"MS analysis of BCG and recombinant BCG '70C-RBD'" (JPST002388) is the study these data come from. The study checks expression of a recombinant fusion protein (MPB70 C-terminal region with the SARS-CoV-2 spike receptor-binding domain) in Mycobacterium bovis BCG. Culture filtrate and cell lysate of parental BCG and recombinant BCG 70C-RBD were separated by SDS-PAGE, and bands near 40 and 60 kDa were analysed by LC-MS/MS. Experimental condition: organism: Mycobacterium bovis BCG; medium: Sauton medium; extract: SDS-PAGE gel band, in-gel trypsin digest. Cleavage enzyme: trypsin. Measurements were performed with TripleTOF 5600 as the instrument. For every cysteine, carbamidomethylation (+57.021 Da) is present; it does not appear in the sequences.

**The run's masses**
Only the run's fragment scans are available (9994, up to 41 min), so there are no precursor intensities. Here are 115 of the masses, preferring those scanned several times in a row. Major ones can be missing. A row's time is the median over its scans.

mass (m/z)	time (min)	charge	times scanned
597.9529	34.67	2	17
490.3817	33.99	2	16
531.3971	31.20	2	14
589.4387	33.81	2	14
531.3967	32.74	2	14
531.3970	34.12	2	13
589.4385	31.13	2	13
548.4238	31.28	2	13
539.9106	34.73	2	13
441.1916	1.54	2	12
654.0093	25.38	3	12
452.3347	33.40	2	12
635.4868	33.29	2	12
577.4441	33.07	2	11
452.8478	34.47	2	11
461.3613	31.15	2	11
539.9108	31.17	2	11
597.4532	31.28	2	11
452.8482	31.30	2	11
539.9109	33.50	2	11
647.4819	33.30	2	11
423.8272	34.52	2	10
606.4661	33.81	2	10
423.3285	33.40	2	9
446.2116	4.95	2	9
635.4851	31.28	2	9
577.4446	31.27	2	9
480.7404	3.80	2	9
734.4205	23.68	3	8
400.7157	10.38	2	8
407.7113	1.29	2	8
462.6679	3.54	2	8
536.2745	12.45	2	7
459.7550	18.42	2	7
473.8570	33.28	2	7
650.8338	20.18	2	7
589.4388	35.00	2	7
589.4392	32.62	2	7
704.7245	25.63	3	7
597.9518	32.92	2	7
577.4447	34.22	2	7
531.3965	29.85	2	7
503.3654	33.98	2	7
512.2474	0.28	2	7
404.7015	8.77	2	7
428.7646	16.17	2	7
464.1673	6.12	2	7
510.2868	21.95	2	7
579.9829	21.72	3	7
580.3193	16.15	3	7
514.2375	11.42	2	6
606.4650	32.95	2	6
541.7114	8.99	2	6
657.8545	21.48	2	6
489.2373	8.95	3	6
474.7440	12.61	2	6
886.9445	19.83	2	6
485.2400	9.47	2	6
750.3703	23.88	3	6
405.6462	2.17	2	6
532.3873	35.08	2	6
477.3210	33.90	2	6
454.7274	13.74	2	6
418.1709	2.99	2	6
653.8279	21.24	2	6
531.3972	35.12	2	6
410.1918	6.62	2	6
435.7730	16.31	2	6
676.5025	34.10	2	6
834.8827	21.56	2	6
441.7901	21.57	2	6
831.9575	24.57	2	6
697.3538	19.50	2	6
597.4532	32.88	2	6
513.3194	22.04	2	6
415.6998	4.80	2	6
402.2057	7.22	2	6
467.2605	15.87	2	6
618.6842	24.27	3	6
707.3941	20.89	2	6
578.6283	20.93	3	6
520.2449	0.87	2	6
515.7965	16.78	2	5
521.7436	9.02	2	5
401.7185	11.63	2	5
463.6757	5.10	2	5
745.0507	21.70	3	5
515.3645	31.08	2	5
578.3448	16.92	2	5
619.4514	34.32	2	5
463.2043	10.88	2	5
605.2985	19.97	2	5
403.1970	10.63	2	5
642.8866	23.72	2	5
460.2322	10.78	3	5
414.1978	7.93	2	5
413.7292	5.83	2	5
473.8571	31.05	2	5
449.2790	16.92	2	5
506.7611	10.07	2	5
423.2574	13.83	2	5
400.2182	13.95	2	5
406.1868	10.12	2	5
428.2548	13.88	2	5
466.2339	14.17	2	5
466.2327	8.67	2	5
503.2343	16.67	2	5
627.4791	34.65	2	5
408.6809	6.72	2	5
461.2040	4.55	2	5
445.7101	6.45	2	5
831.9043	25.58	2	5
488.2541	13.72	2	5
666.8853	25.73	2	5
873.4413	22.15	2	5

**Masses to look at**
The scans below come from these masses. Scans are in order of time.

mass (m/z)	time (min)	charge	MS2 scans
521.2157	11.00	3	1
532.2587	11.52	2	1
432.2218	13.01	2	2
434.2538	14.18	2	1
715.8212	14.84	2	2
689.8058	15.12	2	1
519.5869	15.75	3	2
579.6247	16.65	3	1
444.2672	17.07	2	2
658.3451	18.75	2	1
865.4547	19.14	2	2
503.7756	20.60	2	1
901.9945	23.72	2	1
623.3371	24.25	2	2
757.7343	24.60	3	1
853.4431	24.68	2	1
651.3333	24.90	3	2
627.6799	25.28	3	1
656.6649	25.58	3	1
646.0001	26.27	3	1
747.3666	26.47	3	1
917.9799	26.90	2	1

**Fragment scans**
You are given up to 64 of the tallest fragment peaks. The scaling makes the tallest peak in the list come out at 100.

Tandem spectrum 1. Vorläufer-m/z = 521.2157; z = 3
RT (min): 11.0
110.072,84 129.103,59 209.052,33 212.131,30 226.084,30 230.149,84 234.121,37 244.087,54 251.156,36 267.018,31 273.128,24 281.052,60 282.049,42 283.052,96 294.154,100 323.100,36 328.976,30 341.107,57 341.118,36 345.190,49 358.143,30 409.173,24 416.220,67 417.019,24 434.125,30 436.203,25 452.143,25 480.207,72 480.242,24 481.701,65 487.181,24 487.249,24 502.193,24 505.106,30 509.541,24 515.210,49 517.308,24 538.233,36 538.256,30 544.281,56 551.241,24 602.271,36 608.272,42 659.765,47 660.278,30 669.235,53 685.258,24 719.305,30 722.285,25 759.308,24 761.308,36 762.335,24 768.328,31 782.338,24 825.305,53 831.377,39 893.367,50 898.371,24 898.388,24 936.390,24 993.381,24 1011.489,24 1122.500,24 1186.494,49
Assigned peaks: y2 +M(ox)K 294.154 | y3 +D 409.173 | y4 +A 480.207 | y5 +A 551.241 | y6 +G 608.272 | y7 +C 768.328 | y8 +G 825.305 | y9++ +H 481.701 | y10++ +L 538.233 | y11++ +Q 602.271 | y12++ +D 659.765 | b2 +EN 244.087 | b4 +DQ 487.181 | y1-H2O 129.103 | y2-CH4SO 230.149 | y5-CH4SO 487.249 | y9-CH4SO 898.371 | y11-NH3 1186.494 | b2-H2O 226.084 | b3-H2O 341.107 | b6-H2O 719.305 | b8-H2O 936.390 | b9-H2O 993.381 | precursor-H2O+++ 515.210 | immonium H 110.072
Leading candidate: ENDQLHGCGAADM(ox)K (prob. 0.99)

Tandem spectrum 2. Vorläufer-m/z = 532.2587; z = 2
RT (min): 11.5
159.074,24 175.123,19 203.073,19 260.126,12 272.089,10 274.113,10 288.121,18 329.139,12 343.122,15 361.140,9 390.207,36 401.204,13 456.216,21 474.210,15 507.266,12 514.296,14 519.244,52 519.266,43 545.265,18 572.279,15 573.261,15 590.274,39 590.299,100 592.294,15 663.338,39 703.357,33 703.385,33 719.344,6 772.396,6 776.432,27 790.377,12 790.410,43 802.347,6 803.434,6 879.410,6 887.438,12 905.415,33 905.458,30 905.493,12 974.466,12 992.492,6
Assigned peaks: y1 +R 175.123 | y3 +QS 390.207 | y4 +E 519.244 | y5 +A 590.299 | y6 +L 703.385 | y7 +S 790.410 | y8 +D 905.415 | y9 +S 992.492 | b2 +AS 159.074 | b3 +D 274.113 | b4 +S 361.140 | b5 +L 474.210 | b6 +A 545.265 | b8 +EQ 802.347 | y5-H2O 572.279 | y5-NH3 573.261 | y7-H2O 772.396 | y8-H2O 887.438 | y9-H2O 974.466 | b4-H2O 343.122 | b5-H2O 456.216 | internal-SLAE 401.204
Leading candidate: ASDSLAEQSR (prob. 0.90)

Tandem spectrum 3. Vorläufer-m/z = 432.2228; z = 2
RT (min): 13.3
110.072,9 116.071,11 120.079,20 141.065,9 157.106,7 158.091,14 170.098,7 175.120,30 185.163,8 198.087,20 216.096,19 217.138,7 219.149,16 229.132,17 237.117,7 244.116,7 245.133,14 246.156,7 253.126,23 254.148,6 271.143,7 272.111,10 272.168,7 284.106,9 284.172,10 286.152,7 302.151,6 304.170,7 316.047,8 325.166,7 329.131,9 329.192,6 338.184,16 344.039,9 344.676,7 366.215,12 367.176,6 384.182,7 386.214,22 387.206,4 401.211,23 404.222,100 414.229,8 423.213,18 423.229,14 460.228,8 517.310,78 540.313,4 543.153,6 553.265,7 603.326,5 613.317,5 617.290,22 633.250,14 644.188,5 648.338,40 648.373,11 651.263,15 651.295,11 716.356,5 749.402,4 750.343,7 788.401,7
Assigned peaks: y1 +R 175.120 | y2 +A 246.156 | y4 +GT 404.222 | y5 +L 517.310 | y6 +M 648.338 | y7 +T 749.402 | b3 +GGT 216.096 | b5 +ML 460.228 | y1-H2O 157.106 | y1-NH3 158.091 | y2-NH3 229.132 | y3-H2O 329.192 | y4-H2O 386.214 | y4-NH3 387.206 | y8-H2O 788.401 | b3-H2O 198.087 | b4-H2O 329.131 | precursor-H2O++ 423.213 | internal-ML-CO 217.138 | internal-ML 245.133 | internal-MLG 302.151
Leading candidate: GGTMLGTAR (prob. 0.99)

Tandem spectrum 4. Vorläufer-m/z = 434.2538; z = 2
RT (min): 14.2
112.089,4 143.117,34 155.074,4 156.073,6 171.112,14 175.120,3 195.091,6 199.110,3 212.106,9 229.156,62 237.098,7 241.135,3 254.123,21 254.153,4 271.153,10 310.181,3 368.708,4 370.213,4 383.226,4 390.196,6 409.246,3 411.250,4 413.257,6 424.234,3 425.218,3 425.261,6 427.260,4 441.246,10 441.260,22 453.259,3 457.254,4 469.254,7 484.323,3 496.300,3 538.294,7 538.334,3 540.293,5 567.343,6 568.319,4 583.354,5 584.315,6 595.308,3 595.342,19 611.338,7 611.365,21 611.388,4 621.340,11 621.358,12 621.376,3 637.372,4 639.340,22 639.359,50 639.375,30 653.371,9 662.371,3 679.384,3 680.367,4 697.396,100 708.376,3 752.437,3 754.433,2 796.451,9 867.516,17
Assigned peaks: y2 +PL 229.156 | y4 +PT 427.260 | y5 +R 583.354 | y6 +N 697.396 | y7 +V 796.451 | b2 +AV 171.112 | b4 +NR 441.260 | b5 +P 538.294 | b6 +T 639.359 | b7++ +P 368.708 | y4-H2O 409.246 | y6-H2O 679.384 | y6-NH3 680.367 | b4-NH3 424.234 | b6-H2O 621.340 | a2 143.117 | a4 413.257 | a6 611.365 | precursor-H2O++ 425.261 | internal-PT 199.110 | internal-NR 271.153 | internal-VNR 370.213 | internal-NRPT 469.254 | immonium R-NH3 112.089
Leading candidate: AVNRPTPL (prob. 0.99)

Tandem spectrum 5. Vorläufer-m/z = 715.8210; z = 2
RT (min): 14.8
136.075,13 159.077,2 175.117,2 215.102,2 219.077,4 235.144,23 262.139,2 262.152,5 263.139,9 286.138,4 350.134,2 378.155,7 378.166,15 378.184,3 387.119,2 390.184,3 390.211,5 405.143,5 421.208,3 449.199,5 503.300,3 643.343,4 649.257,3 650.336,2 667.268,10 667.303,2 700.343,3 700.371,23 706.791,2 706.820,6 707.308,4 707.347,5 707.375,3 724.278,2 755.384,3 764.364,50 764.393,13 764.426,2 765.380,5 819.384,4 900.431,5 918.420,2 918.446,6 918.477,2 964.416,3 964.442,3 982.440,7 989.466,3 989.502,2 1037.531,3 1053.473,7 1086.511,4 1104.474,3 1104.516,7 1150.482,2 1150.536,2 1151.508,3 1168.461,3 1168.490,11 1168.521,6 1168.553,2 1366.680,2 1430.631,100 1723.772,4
Assigned peaks: y1 +R 175.117 | y2 +S 262.152 | y3 +Q 390.211 | y4 +I 503.300 | y5 +M(ox) 650.336 | y6 +G 707.347 | y7 +G 764.364 | y8 +W(diox) 982.440 | y9 +A 1053.473 | y10 +D 1168.490 | b2 +YV 263.139 | b3 +D 378.166 | b4 +A 449.199 | b5 +W(diox) 667.268 | b6 +G 724.278 | y6-CH4SO 643.343 | y7-CH4SO 700.371 | y8-CH4SO 918.446 | y8-H2O 964.442 | y9-CH4SO 989.466 | y10-CH4SO 1104.516 | y10-H2O 1150.482 | b5-H2O 649.257 | b10-H2O 1151.508 | a2 235.144 | a4 421.208 | precursor-H2O++ 706.820 | precursor-NH3++ 707.308 | precursor 1430.631 | internal-VD 215.102 | internal-VDA 286.138 | internal-DAW(diox) 405.143 | immonium Y 136.075 | y7 13C 765.380
Leading candidate: YVDAW(diox)GGM(ox)IQSR (prob. 0.90)

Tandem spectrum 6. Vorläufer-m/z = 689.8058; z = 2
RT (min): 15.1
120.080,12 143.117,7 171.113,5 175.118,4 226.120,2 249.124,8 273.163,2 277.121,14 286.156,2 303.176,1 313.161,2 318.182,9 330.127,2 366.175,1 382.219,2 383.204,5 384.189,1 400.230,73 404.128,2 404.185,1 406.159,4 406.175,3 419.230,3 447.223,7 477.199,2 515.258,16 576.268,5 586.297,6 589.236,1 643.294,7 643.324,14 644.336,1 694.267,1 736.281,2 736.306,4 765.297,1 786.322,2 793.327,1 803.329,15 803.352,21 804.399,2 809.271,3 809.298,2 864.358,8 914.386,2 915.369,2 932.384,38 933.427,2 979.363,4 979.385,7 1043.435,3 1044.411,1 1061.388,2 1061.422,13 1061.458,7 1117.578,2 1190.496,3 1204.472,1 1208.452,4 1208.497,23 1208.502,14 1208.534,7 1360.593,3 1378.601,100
Assigned peaks: y1 +R 175.118 | y2 +Q 303.176 | y3 +P 400.230 | y4 +D 515.258 | y5 +A 586.297 | y6 +G 643.324 | y7 +C 803.352 | y8 +E 932.384 | y9 +E 1061.422 | y10 +F 1208.502 | b2 +AV 171.113 | b3 +F 318.182 | b4 +E 447.223 | b5 +E 576.268 | b6 +C 736.306 | b7 +G 793.327 | b8 +A 864.358 | b9 +D 979.385 | b11 +PQ 1204.472 | y2-NH3 286.156 | y3-H2O 382.219 | y3-NH3 383.204 | y6-H2O++ 313.161 | y7-NH3 786.322 | y8-H2O 914.386 | y8-NH3 915.369 | y9-H2O 1043.435 | y9-NH3 1044.411 | y10-H2O 1190.496 | a2 143.117 | a4 419.230 | precursor 1378.601 | internal-PQ 226.120 | internal-FE-CO 249.124 | internal-FE 277.121 | internal-CGAD 404.128 | internal-FEE 406.159 | immonium F 120.080 | y6 13C 644.336
Leading candidate: AVFEECGADPQR (prob. 0.99)

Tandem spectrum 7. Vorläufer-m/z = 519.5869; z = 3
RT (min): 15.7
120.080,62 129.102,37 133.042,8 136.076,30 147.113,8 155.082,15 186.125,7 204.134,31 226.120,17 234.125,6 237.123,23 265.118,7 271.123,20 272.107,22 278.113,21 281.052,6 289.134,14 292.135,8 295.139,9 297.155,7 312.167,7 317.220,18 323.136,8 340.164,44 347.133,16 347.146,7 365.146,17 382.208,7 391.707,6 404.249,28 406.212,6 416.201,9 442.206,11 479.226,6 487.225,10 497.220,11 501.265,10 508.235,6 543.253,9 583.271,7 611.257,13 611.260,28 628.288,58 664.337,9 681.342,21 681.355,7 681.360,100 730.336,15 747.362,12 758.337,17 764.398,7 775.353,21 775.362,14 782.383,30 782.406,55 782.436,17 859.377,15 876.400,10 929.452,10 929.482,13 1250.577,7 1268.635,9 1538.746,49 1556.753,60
Assigned peaks: y1 +K 147.113 | y2 +G 204.134 | y3 +I 317.220 | y4 +S 404.249 | y6 +YN 681.355 | y7 +T 782.406 | y7++ 391.707 | y8 +F 929.482 | y12 1268.635 | b2 +CK 289.134 | b6 628.288 | b7 +F 775.353 | b8 +T 876.400 | y1-H2O 129.102 | y2-H2O 186.125 | y5-NH3 501.265 | y6-NH3 664.337 | y7-H2O 764.398 | b2-H2O 271.123 | b2-NH3 272.107 | b5-NH3 497.220 | b6-NH3 611.260 | b7-NH3 758.337 | b8-NH3 859.377 | a1 133.042 | a7 747.362 | precursor 1556.753 | internal-PG 155.082 | internal-PGA 226.120 | internal-TY-CO 237.123 | internal-TY 265.118 | internal-YN 278.113 | internal-PGAN 340.164 | internal-YNS-H2O 347.133 | internal-YNS 365.146 | internal-PGANF 487.225 | immonium F 120.080 | immonium Y 136.076
Leading candidate: CKPGANFTYNSIGK (prob. 0.99)

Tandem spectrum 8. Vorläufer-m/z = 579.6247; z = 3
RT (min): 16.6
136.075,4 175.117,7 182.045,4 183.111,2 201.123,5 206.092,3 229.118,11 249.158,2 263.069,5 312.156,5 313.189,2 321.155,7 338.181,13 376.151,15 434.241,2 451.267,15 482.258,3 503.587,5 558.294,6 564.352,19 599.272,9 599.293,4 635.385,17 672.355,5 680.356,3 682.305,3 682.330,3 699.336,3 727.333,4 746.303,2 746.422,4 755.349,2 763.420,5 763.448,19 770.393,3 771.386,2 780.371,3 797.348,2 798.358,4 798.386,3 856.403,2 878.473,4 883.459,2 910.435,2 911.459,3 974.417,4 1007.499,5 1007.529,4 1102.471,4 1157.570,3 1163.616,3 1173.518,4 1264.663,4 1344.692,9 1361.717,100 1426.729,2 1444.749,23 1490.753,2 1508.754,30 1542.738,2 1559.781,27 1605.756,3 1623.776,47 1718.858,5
Assigned peaks: y1 +R 175.117 | y2 +Y 338.181 | y3 +I 451.267 | y4 +L 564.352 | y5 +A 635.385 | y6 +Q 763.448 | y7 +D 878.473 | y9 +RE 1163.616 | y10 +T 1264.663 | y11 +P 1361.717 | y12 +M(ox) 1508.754 | y12+++ 503.587 | y13 +D 1623.776 | b2 +ID 229.118 | b3 +M(ox) 376.151 | b8 974.417 | b9 +Q 1102.471 | b10 +A 1173.518 | y2-NH3 321.155 | y3-NH3 434.241 | y6-NH3 746.422 | y11-NH3 1344.692 | y11-H2O++ 672.355 | y12-CH4SO 1444.749 | y12-H2O 1490.753 | y13-CH4SO 1559.781 | y13-H2O 1605.756 | b3-CH4SO 312.156 | b8-CH4SO 910.435 | a2 201.123 | precursor-CH4SO+++ 558.294 | internal-DM(ox) 263.069 | internal-QAL 313.189 | internal-PTRED 599.272 | internal-PTREDQ 727.333 | immonium Y 136.075
Leading candidate: IDM(ox)PTREDQALIYR (prob. 0.99)

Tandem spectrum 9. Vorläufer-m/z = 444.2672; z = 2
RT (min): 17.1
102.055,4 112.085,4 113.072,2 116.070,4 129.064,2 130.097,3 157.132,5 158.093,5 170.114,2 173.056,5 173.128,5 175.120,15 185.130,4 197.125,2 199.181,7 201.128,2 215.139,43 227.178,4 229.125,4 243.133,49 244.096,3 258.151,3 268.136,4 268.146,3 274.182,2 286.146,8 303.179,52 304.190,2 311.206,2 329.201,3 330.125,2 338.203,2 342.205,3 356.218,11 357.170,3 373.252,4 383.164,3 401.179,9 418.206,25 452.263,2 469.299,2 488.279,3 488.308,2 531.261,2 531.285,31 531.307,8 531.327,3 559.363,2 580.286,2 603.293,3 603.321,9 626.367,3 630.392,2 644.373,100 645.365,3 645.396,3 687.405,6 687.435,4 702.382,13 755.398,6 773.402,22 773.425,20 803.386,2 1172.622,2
Assigned peaks: y1 +R 175.120 | y5 531.327 | y6 +V 630.392 | y7 +G 687.405 | b2 +SL 201.128 | b3 +G 258.151 | y1-NH3 158.093 | y2-NH3 229.125 | a2 173.128 | immonium R-NH3 112.085
Leading candidate: SLGVLTAAR (prob. 0.90)

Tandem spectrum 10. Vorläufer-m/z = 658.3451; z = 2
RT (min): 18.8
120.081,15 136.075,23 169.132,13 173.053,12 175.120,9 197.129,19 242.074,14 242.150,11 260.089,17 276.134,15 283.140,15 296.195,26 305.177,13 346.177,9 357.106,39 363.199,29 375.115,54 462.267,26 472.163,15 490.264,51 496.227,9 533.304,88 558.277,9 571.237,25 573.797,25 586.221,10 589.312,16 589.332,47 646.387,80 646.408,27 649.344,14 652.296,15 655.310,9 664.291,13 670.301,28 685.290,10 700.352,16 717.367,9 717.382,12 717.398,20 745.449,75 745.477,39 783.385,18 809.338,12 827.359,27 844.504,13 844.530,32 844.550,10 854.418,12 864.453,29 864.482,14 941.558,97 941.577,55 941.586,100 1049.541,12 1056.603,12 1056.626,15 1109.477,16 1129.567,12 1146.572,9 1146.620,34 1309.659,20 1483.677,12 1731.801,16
Assigned peaks: y1 +R 175.120 | y3 +ST 363.199 | y4 +V 462.267 | y5 +A 533.304 | y6 +I 646.387 | y7 +V 745.449 | y8 +V 844.530 | y9 +P 941.577 | y10 +D 1056.603 | b2 +DG 173.053 | b3 +S 260.089 | b4 +D 375.115 | b5 +P 472.163 | b6 +V 571.237 | b7 +V 670.301 | b8 +I 783.385 | b9 +A 854.418 | y3-NH3 346.177 | b3-H2O 242.074 | b4-H2O 357.106 | b7-H2O 652.296 | precursor-H2O++ 649.344 | internal-PV-CO 169.132 | internal-PV 197.129 | internal-PVV 296.195
Leading candidate: DGSDPVVIAVSTR (prob. 0.99)

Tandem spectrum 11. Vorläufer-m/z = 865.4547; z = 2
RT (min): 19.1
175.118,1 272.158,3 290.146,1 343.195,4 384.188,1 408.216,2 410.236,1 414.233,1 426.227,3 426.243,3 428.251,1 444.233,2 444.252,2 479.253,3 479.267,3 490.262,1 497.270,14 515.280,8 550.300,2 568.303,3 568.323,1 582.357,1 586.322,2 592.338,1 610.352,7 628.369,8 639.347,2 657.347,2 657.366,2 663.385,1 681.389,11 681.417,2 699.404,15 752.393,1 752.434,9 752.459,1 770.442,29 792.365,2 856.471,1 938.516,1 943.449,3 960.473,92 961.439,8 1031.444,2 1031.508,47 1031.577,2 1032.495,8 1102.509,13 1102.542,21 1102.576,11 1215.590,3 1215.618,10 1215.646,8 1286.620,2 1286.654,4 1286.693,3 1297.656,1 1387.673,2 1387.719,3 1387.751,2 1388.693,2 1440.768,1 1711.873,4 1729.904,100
Assigned peaks: y1 +R 175.118 | y2 +D 290.146 | y4 +SI 490.262 | y9 960.473 | y10 +A 1031.508 | y11 +A 1102.542 | y12 +L 1215.646 | y13 +A 1286.654 | y14 +T 1387.719 | b3 +SAL 272.158 | b4 +A 343.195 | b5 +T 444.252 | b6 +A 515.280 | b7 +L 628.369 | b8 +A 699.404 | b9 +A 770.442 | b11 +PA 938.516 | b16 1440.768 | y9-NH3 943.449 | b5-H2O 426.227 | b6-H2O 497.270 | b7-H2O 610.352 | b8-H2O 681.389 | b9-H2O 752.434 | precursor 1729.904 | y10 13C 1032.495
Leading candidate: SALATALAAPANSTSIDR (prob. 0.99)

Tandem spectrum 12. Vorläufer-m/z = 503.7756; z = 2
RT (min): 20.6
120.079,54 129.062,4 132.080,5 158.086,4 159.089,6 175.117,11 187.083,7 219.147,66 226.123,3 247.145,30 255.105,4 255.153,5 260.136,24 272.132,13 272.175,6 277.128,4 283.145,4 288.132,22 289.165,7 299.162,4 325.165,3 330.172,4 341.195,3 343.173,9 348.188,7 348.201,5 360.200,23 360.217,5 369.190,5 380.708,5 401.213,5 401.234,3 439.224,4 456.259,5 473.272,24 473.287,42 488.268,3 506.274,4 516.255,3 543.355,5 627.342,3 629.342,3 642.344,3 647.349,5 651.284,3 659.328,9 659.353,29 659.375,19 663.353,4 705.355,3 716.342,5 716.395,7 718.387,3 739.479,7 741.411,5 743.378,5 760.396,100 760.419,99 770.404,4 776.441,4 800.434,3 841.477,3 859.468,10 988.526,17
Assigned peaks: y1 +R 175.117 | y2 +N 289.165 | y3 +A 360.200 | y4 +L 473.287 | y5 +W 659.353 | y5++ 330.172 | y6 +T 760.419 | y6++ 380.708 | y7 +V 859.468 | b2 +FV 247.145 | b3 +T 348.188 | b5 +WL 647.349 | b6 +A 718.387 | y1-NH3 158.086 | y2-NH3 272.132 | y3-NH3 343.173 | y4-NH3 456.259 | y5-NH3 642.344 | y6-NH3 743.378 | y7-H2O 841.477 | b4-H2O 516.255 | b5-H2O 629.342 | a2 219.147 | internal-TW-CO 260.136 | internal-TW 288.132 | internal-TWL 401.213 | immonium F 120.079 | immonium W 159.089
Leading candidate: FVTWLANR (prob. 0.99)

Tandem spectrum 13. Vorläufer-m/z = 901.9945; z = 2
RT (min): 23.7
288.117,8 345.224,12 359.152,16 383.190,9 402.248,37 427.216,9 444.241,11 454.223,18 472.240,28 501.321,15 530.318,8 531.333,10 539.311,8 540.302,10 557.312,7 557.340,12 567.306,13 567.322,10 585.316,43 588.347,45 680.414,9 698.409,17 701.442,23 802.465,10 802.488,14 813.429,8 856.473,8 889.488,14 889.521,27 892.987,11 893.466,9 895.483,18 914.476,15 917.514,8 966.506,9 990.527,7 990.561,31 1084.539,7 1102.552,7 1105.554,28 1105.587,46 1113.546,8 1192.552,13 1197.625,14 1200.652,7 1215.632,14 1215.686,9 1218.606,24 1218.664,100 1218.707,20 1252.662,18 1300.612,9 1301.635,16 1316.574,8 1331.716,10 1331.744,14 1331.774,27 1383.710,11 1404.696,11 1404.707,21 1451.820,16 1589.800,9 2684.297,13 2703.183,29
Assigned peaks: y3 +GLR 345.224 | y4 +G 402.248 | y5 +V 501.321 | y6 +S 588.347 | y7 +L 701.442 | y8 +T 802.488 | y9 +S 889.521 | y10 +T 990.561 | y11 +D 1105.587 | y12 +I 1218.664 | y13 +I 1331.744 | b4 359.152 | b5 +L 472.240 | b6 +I 585.316 | b7 +I 698.409 | b8 +D 813.429 | b9 +T 914.476 | b11 +ST 1102.552 | b12 +L 1215.632 | y12-H2O 1200.652 | b5-H2O 454.223 | b6-H2O 567.306 | b7-H2O 680.414 | b11-H2O 1084.539 | b12-H2O 1197.625 | b14-H2O 1383.710 | a5 444.241 | precursor-H2O++ 892.987 | precursor-NH3++ 893.466 | internal-TAD 288.117
Leading candidate: ATADLIIDTSTLSVGGLR (prob. 0.99)

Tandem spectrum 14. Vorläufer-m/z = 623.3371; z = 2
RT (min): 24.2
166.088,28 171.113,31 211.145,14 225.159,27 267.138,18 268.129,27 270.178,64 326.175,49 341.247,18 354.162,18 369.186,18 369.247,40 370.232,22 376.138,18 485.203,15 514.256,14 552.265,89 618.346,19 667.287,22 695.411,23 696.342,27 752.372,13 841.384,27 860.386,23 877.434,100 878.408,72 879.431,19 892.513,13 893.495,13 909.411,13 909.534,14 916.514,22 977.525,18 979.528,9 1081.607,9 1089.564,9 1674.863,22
Assigned peaks: y1 +F 166.088 | y2 +T 267.138 | y3 +S 354.162 | y5 +PT 552.265 | y6 +D 667.287 | y8 +PL 877.434 | b2 +AV 171.113 | b3 +V 270.178 | b4 +V 369.247 | b9 892.513 | b10 +S 979.528 | internal-PL 211.145 | internal-PLD 326.175
Leading candidate: AVVVPLDPTSTF (prob. 0.99)

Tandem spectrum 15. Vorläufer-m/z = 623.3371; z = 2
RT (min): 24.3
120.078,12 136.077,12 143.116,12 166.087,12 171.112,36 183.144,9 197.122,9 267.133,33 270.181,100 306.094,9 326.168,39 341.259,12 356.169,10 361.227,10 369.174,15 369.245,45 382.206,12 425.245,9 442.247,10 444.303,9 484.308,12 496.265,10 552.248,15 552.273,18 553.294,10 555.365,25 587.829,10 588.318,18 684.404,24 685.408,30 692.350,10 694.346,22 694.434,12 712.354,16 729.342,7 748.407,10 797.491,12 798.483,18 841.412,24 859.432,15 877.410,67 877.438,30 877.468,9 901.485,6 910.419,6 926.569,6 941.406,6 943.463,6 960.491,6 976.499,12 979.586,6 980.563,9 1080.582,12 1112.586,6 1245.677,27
The same precursor as scan 14 and at about the same time. Shared peaks include that scan's b2, b3, b4, y1, y2, y5 and y8.
Assigned peaks: y1 +F 166.087 | y2 +T 267.133 | y5 +PTS 552.273 | y8 +PLD 877.438 | y9 +V 976.499 | b2 +AV 171.112 | b3 +V 270.181 | b4 +V 369.245 | b7 +PLD 694.434 | b11 1080.582 | y8-H2O 859.432 | a2 143.116 | a4 341.259 | precursor 1245.677 | internal-PLD 326.168 | internal-VPLD 425.245 | immonium F 120.078
Leading candidate: AVVVPLDPTSTF (prob. 0.99)

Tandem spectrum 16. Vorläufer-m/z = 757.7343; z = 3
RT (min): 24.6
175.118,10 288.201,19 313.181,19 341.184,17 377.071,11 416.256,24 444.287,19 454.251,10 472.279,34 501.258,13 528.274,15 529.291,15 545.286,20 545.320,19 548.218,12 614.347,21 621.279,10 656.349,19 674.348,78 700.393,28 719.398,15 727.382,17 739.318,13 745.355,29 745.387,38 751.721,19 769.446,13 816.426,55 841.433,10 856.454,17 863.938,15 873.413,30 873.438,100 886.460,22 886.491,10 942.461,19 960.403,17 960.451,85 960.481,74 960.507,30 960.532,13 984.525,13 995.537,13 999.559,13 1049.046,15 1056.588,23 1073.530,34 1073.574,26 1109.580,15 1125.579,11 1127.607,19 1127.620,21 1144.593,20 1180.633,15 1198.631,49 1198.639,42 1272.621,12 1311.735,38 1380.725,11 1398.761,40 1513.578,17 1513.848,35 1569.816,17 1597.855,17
Assigned peaks: y1 +R 175.118 | y2 +I 288.201 | y3 +Q 416.256 | y4 +E 545.320 | y5 +E 674.348 | y6 +A 745.387 | y7 +A 816.426 | y8 +G 873.438 | y9 +S 960.481 | y10 +L 1073.574 | y11 +A 1144.593 | y13 +GA 1272.621 | y15 +QL 1513.848 | b5 472.279 | b7 +AA 614.347 | b10 +SGQ 886.460 | b11 +L 999.559 | b12 +G 1056.588 | b13 +A 1127.607 | b14 +A 1198.639 | b15 +L 1311.735 | b16 +S 1398.761 | b19 +GAA 1597.855 | y4-NH3 528.274 | y5-H2O 656.349 | y6-H2O 727.382 | y9-H2O 942.461 | y12-NH3 1198.631 | y18-NH3++ 856.454 | b4-H2O 341.184 | b5-H2O 454.251 | b13-H2O 1109.580 | b14-H2O 1180.633 | b16-H2O 1380.725 | a5 444.287 | precursor-H2O+++ 751.721
Leading candidate: TGSLIAASGQLGAALSGAAEEQIR (prob. 0.99)

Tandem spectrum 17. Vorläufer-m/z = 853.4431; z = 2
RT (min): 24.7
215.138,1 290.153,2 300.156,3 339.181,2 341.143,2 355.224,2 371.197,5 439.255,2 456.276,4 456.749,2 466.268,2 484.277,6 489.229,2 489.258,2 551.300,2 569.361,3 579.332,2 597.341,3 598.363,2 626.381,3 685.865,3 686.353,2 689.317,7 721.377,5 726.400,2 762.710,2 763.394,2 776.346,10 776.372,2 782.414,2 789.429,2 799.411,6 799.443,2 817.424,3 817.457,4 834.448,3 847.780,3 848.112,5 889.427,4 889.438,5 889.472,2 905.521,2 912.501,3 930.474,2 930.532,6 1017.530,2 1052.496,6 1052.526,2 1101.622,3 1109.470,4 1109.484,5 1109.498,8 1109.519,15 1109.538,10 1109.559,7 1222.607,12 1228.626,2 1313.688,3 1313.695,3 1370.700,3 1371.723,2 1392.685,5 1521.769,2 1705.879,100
Assigned peaks: y2 +DR 290.153 | y4 +AQ 489.229 | y6 +AE 689.317 | y7 +S 776.346 | y8 +L 889.438 | y9 +Y 1052.496 | y10 +G 1109.519 | y11 +L 1222.607 | y13 +GL 1392.685 | y14 +E 1521.769 | b4 371.197 | b5 +L 484.277 | b6 +L 597.341 | b8 +GY 817.457 | b9 +L 930.532 | b10 +S 1017.530 | b5-H2O 466.268 | b6-H2O 579.332 | b8-H2O 799.443 | b9-H2O 912.501 | a5 456.276 | a6 569.361 | precursor 1705.879 | internal-EGL 300.156
Leading candidate: IAEGLLGYLSAEAQDR (prob. 0.99)

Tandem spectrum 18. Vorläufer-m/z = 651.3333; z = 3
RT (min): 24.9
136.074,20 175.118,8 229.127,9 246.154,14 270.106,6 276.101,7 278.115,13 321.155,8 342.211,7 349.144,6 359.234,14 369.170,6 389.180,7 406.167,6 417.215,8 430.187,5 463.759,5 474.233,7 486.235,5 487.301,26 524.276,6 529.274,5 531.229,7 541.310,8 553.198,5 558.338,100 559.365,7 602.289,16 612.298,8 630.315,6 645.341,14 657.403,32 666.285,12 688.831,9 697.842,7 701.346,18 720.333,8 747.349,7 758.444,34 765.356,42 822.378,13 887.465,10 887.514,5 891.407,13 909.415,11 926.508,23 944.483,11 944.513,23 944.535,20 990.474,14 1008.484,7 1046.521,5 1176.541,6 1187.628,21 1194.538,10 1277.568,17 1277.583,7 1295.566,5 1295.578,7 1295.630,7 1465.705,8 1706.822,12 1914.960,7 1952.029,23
Assigned peaks: y1 +R 175.118 | y2 +A 246.154 | y3 +L 359.234 | y4 +Q 487.301 | y5 +A 558.338 | y6 +V 657.403 | y7 +T 758.444 | y8 +E 887.514 | y9 +G 944.513 | y12 +GSV 1187.628 | b3 +GGY 278.115 | b4 +A 349.144 | b5 +G 406.167 | b6 +M(ox) 553.198 | b7 +L 666.285 | b8 +V 765.356 | b9 +G 822.378 | b10 +S 909.415 | b11 +V 1008.484 | b13 +GE 1194.538 | b14 +T 1295.578 | b16 +VA 1465.705 | b18 +QL 1706.822 | y2-NH3 229.127 | y3-NH3 342.211 | y5-NH3 541.310 | y9-H2O 926.508 | y9-H2O++ 463.759 | b7-CH4SO 602.289 | b8-H2O 747.349 | b10-H2O 891.407 | b11-CH4SO 944.483 | b11-H2O 990.474 | b13-H2O 1176.541 | b14-H2O 1277.583 | a4 321.155 | precursor-H2O+++ 645.341 | internal-AGM(ox) 276.101 | internal-AGM(ox)L 389.180 | internal-GM(ox)LV 417.215 | immonium Y 136.074
Leading candidate: GGYAGM(ox)LVGSVGETVAQLAR (prob. 0.99)

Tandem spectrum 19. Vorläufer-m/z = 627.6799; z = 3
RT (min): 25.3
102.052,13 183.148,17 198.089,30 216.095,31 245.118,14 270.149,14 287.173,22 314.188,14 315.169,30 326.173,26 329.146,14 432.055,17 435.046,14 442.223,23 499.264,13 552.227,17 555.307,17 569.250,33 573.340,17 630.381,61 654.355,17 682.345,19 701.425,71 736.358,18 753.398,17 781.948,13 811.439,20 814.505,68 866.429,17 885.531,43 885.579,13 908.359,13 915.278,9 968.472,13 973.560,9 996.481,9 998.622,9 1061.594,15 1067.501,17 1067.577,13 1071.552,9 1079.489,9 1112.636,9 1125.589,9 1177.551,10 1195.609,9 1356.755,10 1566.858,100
Assigned peaks: y5 630.381 | y6 +A 701.425 | y7 +I 814.505 | y8 +A 885.531 | y9 +L 998.622 | y10 +N 1112.636 | y12 +DE 1356.755 | y14 +PI 1566.858 | b3 +GSA 216.095 | b4 +V 315.169 | b10 996.481 | b11 +A 1067.501 | b3-H2O 198.089 | a4 287.173 | internal-PID 326.173 | internal-AQE 329.146 | internal-IAQE 442.223 | internal-PIDEN 569.250 | internal-PIDENL 682.345 | immonium E 102.052
Leading candidate: GSAVPIDENLAIAQELLK (prob. 0.99)

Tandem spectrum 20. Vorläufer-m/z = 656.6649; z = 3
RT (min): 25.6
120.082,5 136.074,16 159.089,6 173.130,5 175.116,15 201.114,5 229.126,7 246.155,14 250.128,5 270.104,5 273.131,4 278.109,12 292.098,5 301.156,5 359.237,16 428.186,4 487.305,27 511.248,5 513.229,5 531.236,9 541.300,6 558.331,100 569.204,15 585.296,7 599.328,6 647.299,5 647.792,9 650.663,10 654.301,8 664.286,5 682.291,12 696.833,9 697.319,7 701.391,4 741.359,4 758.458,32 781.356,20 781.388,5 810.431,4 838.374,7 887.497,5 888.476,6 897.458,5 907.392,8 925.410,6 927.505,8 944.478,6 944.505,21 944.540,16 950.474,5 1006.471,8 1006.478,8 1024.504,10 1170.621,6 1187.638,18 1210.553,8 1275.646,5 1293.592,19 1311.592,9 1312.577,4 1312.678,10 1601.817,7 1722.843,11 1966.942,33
Against scan 18, this peptide measures about 15.99 Da heavier. Recurring here: that scan's y2, y3, y4, y5, y7, y8, y9 and y12. Shifted by that mass: that scan's b6 to 569.204, b7 to 682.291, b8 to 781.356, b9 to 838.374, b10 to 925.410.
Assigned peaks: y1 +R 175.116 | y2 +A 246.155 | y3 +L 359.237 | y4 +Q 487.305 | y5 +A 558.331 | y7 +TV 758.458 | y8 +E 887.497 | y9 +G 944.505 | y12 +GSV 1187.638 | y16++ 810.431 | y18++ +YA 927.505 | b3 +GGY 278.109 | b6 +AGM(diox) 569.204 | b7 +L 682.291 | b8 +V 781.356 | b9 +G 838.374 | b10 +S 925.410 | b11 +V 1024.504 | b13 +GE 1210.553 | b14 +T 1311.592 | b18 1722.843 | y2-NH3 229.126 | y5-NH3 541.300 | y12-NH3 1170.621 | y12-H2O++ 585.296 | y16-H2O 1601.817 | b7-H2O 664.286 | b10-H2O 907.392 | b11-H2O 1006.471 | b14-H2O 1293.592 | a3 250.128 | a7 654.301 | precursor-H2O+++ 650.663 | internal-AGM(diox) 292.098 | internal-GSVG 301.156 | immonium Y 136.074 | b14 13C 1312.577
Leading candidate: GGYAGM(diox)LVGSVGETVAQLAR (prob. 0.85)

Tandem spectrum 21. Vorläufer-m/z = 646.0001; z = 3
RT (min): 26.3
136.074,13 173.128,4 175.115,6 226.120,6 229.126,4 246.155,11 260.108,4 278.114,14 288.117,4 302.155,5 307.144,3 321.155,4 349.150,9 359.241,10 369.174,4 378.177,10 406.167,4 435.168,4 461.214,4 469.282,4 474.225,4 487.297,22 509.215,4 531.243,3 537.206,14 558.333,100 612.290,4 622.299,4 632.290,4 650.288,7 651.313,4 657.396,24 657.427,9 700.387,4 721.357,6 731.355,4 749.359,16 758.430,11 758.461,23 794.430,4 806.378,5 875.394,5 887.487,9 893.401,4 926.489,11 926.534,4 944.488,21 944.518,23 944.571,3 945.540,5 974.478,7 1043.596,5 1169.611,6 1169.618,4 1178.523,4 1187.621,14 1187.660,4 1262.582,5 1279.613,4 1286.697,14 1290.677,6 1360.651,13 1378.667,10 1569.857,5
Relative to scan 18, this peptide measures about 16.00 Da lighter. The peaks in common include that scan's y2, y3, y4, y5, y6, y7, y9 and y12. Shifted by that mass: scan 18's b6 to 537.206, b7 to 650.288, b8 to 749.359, b9 to 806.378, b10 to 893.401.
Assigned peaks: y1 +R 175.115 | y2 +A 246.155 | y3 +L 359.241 | y4 +Q 487.297 | y5 +A 558.333 | y6 +V 657.396 | y7 +T 758.461 | y8 +E 887.487 | y9 +G 944.518 | y10 +V 1043.596 | y12 +GS 1187.621 | y13 +V 1286.697 | y14++ +L 700.387 | y16++ +GM 794.430 | b3 +GGY 278.114 | b4 +A 349.150 | b5 +G 406.167 | b6 +M 537.206 | b7 +L 650.288 | b8 +V 749.359 | b9 +G 806.378 | b10 +S 893.401 | b13 +VGE 1178.523 | b14 +T 1279.613 | b15 +V 1378.667 | y2-NH3 229.126 | y4-H2O 469.282 | y9-H2O 926.489 | y12-H2O 1169.618 | y16-H2O 1569.857 | b3-H2O 260.108 | b7-H2O 632.290 | b8-H2O 731.355 | b10-H2O 875.394 | b11-H2O 974.478 | b15-H2O 1360.651 | a4 321.155 | a5 378.177 | a6 509.215 | a7 622.299 | a8 721.357 | internal-GET 288.117 | internal-GML 302.155 | immonium Y 136.074
Leading candidate: GGYAGMLVGSVGETVAQLAR (prob. 0.99)

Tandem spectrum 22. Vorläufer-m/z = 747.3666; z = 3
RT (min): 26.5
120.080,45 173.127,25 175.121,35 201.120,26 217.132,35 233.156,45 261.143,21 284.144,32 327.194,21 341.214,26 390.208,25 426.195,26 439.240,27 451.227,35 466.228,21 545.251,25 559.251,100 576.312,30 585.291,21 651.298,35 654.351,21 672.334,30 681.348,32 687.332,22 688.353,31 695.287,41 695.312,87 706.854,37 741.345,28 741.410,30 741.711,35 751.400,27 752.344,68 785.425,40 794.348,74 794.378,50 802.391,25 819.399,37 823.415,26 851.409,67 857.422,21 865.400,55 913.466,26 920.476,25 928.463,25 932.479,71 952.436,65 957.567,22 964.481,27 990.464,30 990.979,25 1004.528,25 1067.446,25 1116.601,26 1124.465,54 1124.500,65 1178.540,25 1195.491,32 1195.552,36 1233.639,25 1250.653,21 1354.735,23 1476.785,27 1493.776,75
Assigned peaks: y1 +R 175.121 | y3 +FE 451.227 | y5 +DE 695.287 | y6 +V 794.378 | y7 +A 865.400 | y8 +S 952.436 | y9 +D 1067.446 | y10 +G 1124.500 | y11 +A 1195.552 | y19++ 990.464 | b5 576.312 | b8 +GAD 819.399 | b9 +I 932.479 | b11 +LA 1116.601 | a2 233.156 | precursor-H2O+++ 741.345 | internal-PFAGAD 559.251 | immonium F 120.080 | y19++ 13C 990.979
Leading candidate: FLPFAGADILAGDSAVDEFER (prob. 0.99)

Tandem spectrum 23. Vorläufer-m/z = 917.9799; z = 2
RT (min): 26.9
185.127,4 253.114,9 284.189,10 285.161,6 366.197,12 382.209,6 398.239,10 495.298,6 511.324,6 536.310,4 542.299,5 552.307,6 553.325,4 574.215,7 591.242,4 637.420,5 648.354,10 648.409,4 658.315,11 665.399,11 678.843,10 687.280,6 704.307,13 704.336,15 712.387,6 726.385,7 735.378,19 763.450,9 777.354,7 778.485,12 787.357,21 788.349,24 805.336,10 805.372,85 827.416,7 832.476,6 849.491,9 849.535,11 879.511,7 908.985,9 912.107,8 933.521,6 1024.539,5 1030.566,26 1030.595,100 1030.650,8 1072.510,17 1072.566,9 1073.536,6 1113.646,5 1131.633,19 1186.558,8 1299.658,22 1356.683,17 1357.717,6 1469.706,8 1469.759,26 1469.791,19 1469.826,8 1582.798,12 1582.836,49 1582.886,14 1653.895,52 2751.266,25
Assigned peaks: y2 +AY 253.114 | y3 +I 366.197 | y5 +GL 536.310 | y7 +NL 763.450 | y9 +GI 933.521 | y10 +P 1030.595 | y11 +T 1131.633 | b5 591.242 | b6 +L 704.336 | b7 +T 805.372 | b10 +PGI 1072.510 | b11 +N 1186.558 | b12 +L 1299.658 | b13 +G 1356.683 | b14 +L 1469.759 | b15 +I 1582.836 | b16 +A 1653.895 | y11-H2O 1113.646 | b5-NH3 574.215 | b6-NH3 687.280 | b7-H2O 787.357 | b7-NH3 788.349 | precursor-H2O++ 908.985 | internal-IA 185.127 | internal-PGIN 382.209 | internal-GINL 398.239 | internal-PGINL 495.298 | internal-PGINLG 552.307
Leading candidate: QFADELTPGINLGLIAY (prob. 0.99)

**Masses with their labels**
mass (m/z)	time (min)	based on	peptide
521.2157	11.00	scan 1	ENDQLHGCGAADM(ox)K
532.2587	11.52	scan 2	ASDSLAEQSR
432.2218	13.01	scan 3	GGTMLGTAR
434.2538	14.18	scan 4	AVNRPTPL
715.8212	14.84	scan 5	YVDAW(diox)GGM(ox)IQSR
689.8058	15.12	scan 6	AVFEECGADPQR
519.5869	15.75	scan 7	CKPGANFTYNSIGK
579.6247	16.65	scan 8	IDM(ox)PTREDQALIYR
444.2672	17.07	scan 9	SLGVLTAAR
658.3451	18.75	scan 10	DGSDPVVIAVSTR
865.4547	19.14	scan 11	SALATALAAPANSTSIDR
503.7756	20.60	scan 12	FVTWLANR
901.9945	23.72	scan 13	ATADLIIDTSTLSVGGLR
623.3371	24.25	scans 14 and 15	AVVVPLDPTSTF
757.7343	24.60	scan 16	TGSLIAASGQLGAALSGAAEEQIR
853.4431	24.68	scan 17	IAEGLLGYLSAEAQDR
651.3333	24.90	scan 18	GGYAGM(ox)LVGSVGETVAQLAR
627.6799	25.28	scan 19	GSAVPIDENLAIAQELLK
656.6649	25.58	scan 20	GGYAGM(diox)LVGSVGETVAQLAR
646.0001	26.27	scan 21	GGYAGMLVGSVGETVAQLAR
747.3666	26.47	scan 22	FLPFAGADILAGDSAVDEFER
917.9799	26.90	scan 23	QFADELTPGINLGLIAY